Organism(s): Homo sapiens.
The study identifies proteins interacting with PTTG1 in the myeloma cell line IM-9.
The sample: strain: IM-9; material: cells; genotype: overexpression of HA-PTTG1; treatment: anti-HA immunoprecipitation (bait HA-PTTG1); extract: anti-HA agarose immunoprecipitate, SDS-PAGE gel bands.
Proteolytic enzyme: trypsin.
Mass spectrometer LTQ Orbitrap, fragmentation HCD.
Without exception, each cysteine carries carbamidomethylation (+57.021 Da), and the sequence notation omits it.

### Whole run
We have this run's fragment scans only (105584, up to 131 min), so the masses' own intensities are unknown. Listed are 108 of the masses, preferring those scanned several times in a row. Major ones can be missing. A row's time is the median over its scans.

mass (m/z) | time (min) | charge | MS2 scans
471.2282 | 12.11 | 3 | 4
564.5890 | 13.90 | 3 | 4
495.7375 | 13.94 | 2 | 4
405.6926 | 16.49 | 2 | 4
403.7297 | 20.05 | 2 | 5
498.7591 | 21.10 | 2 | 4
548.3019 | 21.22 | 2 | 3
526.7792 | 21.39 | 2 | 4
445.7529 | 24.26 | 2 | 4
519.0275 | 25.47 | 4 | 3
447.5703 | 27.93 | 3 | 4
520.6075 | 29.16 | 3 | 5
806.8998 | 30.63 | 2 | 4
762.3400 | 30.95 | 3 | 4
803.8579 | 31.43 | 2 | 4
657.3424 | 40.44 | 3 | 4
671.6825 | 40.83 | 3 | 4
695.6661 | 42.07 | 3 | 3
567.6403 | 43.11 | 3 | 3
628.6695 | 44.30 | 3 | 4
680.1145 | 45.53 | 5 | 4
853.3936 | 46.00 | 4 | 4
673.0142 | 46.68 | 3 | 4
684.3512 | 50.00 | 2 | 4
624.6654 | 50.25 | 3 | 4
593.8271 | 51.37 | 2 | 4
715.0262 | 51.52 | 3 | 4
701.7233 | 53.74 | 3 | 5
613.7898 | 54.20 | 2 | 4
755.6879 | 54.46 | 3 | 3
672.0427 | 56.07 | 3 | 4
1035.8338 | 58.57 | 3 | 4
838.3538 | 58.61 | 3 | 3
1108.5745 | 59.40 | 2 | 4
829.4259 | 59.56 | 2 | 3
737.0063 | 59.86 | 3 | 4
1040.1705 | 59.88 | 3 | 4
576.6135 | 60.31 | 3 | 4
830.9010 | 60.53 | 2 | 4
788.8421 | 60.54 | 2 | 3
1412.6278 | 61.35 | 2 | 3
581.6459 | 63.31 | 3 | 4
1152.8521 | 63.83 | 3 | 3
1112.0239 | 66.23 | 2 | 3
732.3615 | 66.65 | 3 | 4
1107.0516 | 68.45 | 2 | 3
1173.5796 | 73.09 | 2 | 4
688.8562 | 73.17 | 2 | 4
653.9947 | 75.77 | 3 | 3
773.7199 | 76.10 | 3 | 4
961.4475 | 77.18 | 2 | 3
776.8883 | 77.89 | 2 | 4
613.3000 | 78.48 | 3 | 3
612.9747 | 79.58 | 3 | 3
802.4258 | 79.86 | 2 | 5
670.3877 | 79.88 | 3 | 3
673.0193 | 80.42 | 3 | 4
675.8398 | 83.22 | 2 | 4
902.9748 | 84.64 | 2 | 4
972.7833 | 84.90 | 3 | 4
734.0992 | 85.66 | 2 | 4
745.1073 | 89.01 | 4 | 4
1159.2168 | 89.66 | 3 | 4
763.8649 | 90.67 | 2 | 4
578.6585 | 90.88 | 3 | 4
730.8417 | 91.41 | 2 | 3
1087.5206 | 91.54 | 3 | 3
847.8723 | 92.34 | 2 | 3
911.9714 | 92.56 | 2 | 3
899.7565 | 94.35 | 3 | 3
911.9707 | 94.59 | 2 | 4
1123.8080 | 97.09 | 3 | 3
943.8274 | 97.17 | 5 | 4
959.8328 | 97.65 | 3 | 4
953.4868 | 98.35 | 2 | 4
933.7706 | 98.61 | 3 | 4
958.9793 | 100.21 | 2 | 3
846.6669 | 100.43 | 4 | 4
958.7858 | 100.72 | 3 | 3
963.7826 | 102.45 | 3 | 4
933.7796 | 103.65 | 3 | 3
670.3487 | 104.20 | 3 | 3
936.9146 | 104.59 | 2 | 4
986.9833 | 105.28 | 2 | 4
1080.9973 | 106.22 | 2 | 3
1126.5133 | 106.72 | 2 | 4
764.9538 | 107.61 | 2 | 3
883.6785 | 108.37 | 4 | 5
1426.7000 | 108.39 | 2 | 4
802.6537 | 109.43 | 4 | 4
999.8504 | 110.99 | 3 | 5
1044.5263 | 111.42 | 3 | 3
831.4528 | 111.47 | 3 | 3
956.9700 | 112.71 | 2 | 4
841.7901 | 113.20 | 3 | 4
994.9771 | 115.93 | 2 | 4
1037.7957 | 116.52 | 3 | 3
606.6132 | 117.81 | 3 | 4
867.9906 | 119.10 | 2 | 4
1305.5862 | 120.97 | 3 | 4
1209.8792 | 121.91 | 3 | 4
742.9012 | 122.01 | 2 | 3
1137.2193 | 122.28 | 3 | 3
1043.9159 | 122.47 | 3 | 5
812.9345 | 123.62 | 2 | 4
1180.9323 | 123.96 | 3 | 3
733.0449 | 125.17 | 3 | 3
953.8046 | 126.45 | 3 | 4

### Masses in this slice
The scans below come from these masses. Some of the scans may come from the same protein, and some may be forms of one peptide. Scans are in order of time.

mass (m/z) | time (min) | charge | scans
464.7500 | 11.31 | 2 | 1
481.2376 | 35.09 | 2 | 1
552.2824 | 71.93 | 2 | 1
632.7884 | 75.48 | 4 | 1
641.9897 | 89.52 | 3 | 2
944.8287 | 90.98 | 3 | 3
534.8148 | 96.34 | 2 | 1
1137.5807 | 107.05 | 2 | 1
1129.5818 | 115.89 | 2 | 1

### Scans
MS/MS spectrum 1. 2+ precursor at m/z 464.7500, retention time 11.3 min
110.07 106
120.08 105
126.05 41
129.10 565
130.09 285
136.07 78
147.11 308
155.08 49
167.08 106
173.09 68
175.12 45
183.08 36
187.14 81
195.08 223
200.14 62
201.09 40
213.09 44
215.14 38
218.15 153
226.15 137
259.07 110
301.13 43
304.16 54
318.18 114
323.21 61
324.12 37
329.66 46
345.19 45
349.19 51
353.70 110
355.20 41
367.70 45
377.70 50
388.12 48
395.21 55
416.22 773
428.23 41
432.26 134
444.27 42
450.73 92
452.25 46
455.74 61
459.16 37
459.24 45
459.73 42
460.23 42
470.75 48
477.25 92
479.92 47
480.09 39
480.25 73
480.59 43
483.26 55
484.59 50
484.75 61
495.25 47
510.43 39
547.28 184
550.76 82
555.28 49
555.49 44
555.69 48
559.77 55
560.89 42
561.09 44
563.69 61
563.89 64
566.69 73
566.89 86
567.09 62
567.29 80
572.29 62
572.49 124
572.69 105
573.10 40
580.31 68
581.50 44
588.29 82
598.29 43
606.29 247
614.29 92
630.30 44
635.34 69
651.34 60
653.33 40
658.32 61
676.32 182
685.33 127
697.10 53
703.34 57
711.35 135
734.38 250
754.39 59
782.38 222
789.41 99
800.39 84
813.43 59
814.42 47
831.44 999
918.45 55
Putative peptide: PPKEQMAK - 99%
Fragment assignments:
ion	m/z
y1-H2O	129.10
y1-NH3	130.09
y1	147.11
y2-H2O	200.14
y2	218.15
int PK	226.15
b3	323.21
y3	349.19
int PKE	355.20
y6++	367.70
y7++	416.22
b4	452.25
prec-H2O++	455.74
y4-H2O	459.24
y4-NH3	460.23
y4	477.25
int PKEQ	483.26
b5	580.31
y5	606.29
int PKEQM	614.29
int PKEQMA	685.33
b6	711.35
y6	734.38
a7	754.39
b7	782.38
y7-H2O	813.43
y7	831.44

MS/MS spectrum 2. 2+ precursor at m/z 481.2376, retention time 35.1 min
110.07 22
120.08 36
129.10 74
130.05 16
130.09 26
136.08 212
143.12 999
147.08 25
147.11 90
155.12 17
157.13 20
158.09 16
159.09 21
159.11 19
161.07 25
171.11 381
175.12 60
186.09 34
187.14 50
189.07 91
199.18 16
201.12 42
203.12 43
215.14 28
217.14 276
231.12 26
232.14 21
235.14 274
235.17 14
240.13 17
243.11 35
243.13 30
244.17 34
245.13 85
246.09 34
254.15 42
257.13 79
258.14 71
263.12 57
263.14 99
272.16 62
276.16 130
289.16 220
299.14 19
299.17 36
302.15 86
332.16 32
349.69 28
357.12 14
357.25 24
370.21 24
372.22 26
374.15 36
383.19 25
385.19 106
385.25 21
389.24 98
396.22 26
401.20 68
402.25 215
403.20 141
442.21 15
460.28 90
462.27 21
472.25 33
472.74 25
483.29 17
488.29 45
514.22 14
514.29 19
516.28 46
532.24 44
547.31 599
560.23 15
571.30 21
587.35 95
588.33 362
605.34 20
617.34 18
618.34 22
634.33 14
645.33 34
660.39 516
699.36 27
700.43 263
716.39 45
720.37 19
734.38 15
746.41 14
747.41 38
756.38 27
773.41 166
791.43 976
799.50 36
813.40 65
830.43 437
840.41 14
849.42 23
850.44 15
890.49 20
Putative peptide: MGGQWLGGR - 99%
Source protein: Nucleolysin TIAR (TIAL1, Q01085) (or a close relative)
Fragment assignments:
ion	m/z
y1-NH3	158.09
W immonium	159.09
a2	161.07
y1	175.12
b2	189.07
y2	232.14
int GGQ	243.11
b3	246.09
y3	289.16
b4-NH3	357.12
b4	374.15
y4	402.25
b5	560.23
y5-NH3	571.30
y5	588.33
y6-NH3	699.36
y6	716.39
y7-NH3	756.38
y7	773.41
y8-NH3	813.40
y8	830.43

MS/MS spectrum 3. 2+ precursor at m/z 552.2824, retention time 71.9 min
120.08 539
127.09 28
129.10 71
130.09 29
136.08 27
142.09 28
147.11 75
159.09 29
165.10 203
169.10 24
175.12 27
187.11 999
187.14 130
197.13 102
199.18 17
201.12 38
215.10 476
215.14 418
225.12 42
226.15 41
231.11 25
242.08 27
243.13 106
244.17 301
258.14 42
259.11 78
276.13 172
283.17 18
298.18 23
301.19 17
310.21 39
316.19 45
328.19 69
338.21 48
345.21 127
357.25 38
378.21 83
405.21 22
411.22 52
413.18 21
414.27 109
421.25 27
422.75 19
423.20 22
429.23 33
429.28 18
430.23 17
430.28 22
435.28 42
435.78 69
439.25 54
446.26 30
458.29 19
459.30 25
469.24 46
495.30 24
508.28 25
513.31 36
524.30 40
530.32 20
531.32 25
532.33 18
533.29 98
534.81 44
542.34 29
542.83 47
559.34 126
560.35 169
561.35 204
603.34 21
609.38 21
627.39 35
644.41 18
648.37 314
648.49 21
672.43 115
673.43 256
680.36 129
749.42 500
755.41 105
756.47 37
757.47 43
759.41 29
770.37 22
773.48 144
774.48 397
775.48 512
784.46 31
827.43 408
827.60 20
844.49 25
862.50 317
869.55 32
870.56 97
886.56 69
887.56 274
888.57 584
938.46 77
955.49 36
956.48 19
Putative peptide: no peptide assigned
A peptide near this m/z would explain some peaks: DVLTITLTPK, 2+, precursor 550.83. Ions: y1 147.11, b2 215.10, y2 244.17, b3 328.19, y3 345.21, y5 559.34, y6 672.43, y7 773.48, y8 886.56

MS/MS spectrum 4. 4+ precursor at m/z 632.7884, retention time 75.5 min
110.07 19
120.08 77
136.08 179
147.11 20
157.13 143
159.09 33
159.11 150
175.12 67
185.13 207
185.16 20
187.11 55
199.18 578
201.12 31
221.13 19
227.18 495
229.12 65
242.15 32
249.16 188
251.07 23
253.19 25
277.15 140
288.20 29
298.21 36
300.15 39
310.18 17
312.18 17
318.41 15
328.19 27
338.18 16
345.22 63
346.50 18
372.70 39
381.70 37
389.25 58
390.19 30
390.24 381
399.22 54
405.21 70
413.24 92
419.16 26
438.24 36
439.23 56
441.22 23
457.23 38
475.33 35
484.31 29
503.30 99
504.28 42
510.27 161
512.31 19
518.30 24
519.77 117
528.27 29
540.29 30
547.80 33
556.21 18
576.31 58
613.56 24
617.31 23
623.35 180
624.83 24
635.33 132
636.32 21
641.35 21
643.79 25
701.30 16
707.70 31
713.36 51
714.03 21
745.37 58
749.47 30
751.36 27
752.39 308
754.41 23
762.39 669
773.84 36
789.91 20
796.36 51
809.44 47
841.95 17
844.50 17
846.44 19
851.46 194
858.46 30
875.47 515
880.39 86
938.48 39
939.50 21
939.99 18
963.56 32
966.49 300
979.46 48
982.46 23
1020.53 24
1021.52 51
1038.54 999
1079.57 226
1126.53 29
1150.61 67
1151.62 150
Putative peptide: SVLQHTSNDPYCFVEFYEHR - 90%
Source protein: a variant or close relative of Nucleolysin TIAR (TIAL1, Q01085)
Fragment assignments:
ion	m/z
H immonium	110.07
F immonium	120.08
Y immonium	136.08
a2	159.11
y1	175.12
b2	187.11
y2	312.18
y3	441.22
y9++	643.79
y5	751.36
y11++	773.84
y6	880.39
y7	979.46
b9	982.46
y8	1126.53

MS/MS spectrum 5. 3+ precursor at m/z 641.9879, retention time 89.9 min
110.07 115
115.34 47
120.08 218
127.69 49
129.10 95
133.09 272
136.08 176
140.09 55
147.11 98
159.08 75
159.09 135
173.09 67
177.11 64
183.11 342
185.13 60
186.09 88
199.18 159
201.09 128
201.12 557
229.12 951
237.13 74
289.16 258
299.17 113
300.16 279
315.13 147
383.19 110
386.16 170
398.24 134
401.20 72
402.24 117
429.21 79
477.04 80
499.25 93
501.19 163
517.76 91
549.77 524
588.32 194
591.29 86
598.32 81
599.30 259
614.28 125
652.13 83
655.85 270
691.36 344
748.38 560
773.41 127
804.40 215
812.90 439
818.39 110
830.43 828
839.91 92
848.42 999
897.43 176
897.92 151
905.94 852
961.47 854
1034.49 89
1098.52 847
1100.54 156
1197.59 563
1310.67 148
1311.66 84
Relative to scan 2, the neutral mass is about 962.48 Da heavier. The peaks in common include that scan's y3, y4, y5, y7 and y8.
Putative peptide: LDAENAIVHMGGQWLGGR - 99%
Source protein: Nucleolysin TIAR (TIAL1, Q01085)
Fragment assignments:
ion	m/z
H immonium	110.07
W immonium	159.09
int AE-CO	173.09
int AI	185.13
int NA	186.09
int AE	201.09
a2	201.12
b2	229.12
int VH	237.13
y3	289.16
int NAI	299.17
b3	300.16
int AEN	315.13
int AENA	386.16
int NAIV	398.24
a4	401.20
y4	402.24
b4	429.21
y10++	549.77
y5	588.32
y11++	599.30
b6	614.28
y12++	655.85
y13++	691.36
y14++	748.38
y7	773.41
y15-NH3++	804.40
y15++	812.90
y8	830.43
y16-NH3++	839.91
y16++	848.42
y17-NH3++	897.43
y17++	905.94
y9	961.47
y10	1098.52
y11	1197.59
y12	1310.67

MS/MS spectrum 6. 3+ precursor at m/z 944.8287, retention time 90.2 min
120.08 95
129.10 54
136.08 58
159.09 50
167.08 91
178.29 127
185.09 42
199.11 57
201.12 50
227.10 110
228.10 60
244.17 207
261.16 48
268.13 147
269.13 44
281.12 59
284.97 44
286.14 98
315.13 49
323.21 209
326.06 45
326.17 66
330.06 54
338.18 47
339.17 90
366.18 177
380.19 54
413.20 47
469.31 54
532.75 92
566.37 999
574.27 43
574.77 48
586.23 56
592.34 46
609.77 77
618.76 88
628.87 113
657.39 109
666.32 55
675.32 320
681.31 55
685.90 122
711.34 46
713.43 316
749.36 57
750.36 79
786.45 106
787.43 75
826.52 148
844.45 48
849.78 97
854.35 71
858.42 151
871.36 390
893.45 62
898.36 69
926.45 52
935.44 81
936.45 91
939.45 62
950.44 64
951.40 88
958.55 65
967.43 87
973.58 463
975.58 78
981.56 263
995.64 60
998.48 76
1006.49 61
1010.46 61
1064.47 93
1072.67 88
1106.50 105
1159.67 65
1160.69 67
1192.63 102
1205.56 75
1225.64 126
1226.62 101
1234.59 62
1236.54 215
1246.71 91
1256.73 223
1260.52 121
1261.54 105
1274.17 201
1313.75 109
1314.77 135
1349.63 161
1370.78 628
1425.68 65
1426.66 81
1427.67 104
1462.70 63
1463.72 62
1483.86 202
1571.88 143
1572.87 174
Putative peptide: PSTPPGSSCPPGNILGGPSVFIFPPKPK - 99%
Fragment assignments:
ion	m/z
F immonium	120.08
y1-H2O	129.10
b2-H2O	167.08
b2	185.09
int TP	199.11
y2	244.17
int FI	261.16
b3-H2O	268.13
b3	286.14
int PPK	323.21
int PPGS	339.17
int PPGN	366.18
y4	469.31
y5	566.37
int PPGSSC	586.23
y11++	628.87
y12++	657.39
y13++	685.90
b8	711.34
y6	713.43
y7	826.52
y25+++	849.78
b9	871.36
y8	973.58
y19++	981.56
y9	1072.67
y10	1159.67
y24++	1225.64
b13	1236.54
y11	1256.73
y25++	1274.17
y12	1313.75
y12 iso1	1314.77
b14	1349.63
y13	1370.78
b15	1462.70
y14	1483.86

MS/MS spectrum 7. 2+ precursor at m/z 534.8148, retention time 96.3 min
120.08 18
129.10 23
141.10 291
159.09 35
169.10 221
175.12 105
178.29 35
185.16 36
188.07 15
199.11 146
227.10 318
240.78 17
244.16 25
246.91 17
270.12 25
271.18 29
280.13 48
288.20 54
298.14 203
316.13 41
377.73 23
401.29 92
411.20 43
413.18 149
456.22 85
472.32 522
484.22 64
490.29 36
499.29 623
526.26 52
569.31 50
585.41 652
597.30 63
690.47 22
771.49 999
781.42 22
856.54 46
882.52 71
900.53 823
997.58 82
Putative peptide: APWELIAIR - 75%
Fragment assignments:
ion	m/z
a2	141.10
W immonium	159.09
b2	169.10
y1	175.12
y2-NH3	271.18
y2	288.20
int WE	316.13
int PWE	413.18
a4	456.22
y4	472.32
b4	484.22
y8-H2O++	490.29
y8++	499.29
int PWEL	526.26
a5	569.31
y5	585.41
b5	597.30
b7	781.42
y7-H2O	882.52
y7	900.53
y8	997.58

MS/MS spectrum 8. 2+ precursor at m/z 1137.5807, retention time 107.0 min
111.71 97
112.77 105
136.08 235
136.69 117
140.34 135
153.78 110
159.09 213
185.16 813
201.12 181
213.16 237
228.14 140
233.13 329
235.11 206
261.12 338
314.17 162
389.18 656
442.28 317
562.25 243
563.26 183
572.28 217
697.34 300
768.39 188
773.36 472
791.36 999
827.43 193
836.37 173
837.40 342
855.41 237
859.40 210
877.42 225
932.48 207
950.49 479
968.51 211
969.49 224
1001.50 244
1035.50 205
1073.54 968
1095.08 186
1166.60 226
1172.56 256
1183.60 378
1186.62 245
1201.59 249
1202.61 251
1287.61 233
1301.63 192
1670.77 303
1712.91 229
Putative peptide: DVVM[Oxidation]TQTPLSLPVSLGDQASIS - 90%
Fragment assignments:
ion	m/z
y2-H2O	201.12
b3	314.17
b5	562.25
b7-H2O	773.36
b7	791.36
y9-H2O	859.40
y9	877.42
b9	1001.50
y11	1073.54
b11-H2O	1183.60
y12	1186.62
b11	1201.59
y17	1712.91

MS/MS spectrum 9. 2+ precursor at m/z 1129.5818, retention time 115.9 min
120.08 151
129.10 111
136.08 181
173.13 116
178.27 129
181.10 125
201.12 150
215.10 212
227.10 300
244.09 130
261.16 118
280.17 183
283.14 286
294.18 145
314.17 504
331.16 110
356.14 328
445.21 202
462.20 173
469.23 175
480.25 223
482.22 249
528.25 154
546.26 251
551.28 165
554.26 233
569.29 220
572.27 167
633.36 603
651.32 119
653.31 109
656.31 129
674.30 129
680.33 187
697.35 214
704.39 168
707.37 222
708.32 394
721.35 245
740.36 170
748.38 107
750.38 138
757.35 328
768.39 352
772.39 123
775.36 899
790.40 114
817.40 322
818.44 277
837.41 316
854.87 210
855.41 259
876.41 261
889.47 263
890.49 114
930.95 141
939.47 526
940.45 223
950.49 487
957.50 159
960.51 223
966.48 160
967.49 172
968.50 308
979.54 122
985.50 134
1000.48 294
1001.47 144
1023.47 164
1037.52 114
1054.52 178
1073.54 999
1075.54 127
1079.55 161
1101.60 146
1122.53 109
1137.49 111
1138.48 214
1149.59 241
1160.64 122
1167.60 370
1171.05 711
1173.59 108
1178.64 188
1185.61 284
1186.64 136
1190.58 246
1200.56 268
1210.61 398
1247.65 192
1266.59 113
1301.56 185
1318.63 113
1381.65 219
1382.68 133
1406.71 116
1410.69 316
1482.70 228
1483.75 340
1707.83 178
Compared with scan 8, the neutral mass is about 16.00 Da lighter. Shared peaks include scan 8's b3 and y11. Moved by the same mass: that scan's b5 to 546.26, b7 to 775.36, b9 to 985.50, b11 to 1185.61.
Putative peptide: DVVMTQTPLSLPVSLGDQASIS - 90%
Fragment assignments:
ion	m/z
y2-H2O	201.12
b2	215.10
b3	314.17
int TQT	331.16
b4	445.21
int MTQT	462.20
b5-H2O	528.25
b5	546.26
int PVSLGD	569.29
b6-H2O	656.31
b7-H2O	757.35
y8-H2O	772.39
b7	775.36
y8	790.40
b9-H2O	967.49
b9	985.50
b10-H2O	1054.52
y11	1073.54
b11-H2O	1167.60
b11	1185.61

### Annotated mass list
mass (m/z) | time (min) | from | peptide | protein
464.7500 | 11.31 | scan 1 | PPKEQMAK | -
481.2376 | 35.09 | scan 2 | MGGQWLGGR | TIAL1 (or a close relative)
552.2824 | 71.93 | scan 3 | unknown | -
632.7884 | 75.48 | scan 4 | SVLQHTSNDPYCFVEFYEHR | a variant or close relative of TIAL1
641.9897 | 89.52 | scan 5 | LDAENAIVHMGGQWLGGR | TIAL1
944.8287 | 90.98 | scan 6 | PSTPPGSSCPPGNILGGPSVFIFPPKPK | -
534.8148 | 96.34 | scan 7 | APWELIAIR (uncertain) | -
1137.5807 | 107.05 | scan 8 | DVVM[Oxidation]TQTPLSLPVSLGDQASIS | -
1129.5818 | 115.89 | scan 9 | DVVMTQTPLSLPVSLGDQASIS | -

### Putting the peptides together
- Scans 2, 4 and 5: 3 peptides of Nucleolysin TIAR (TIAL1, Q01085) or of its close relatives.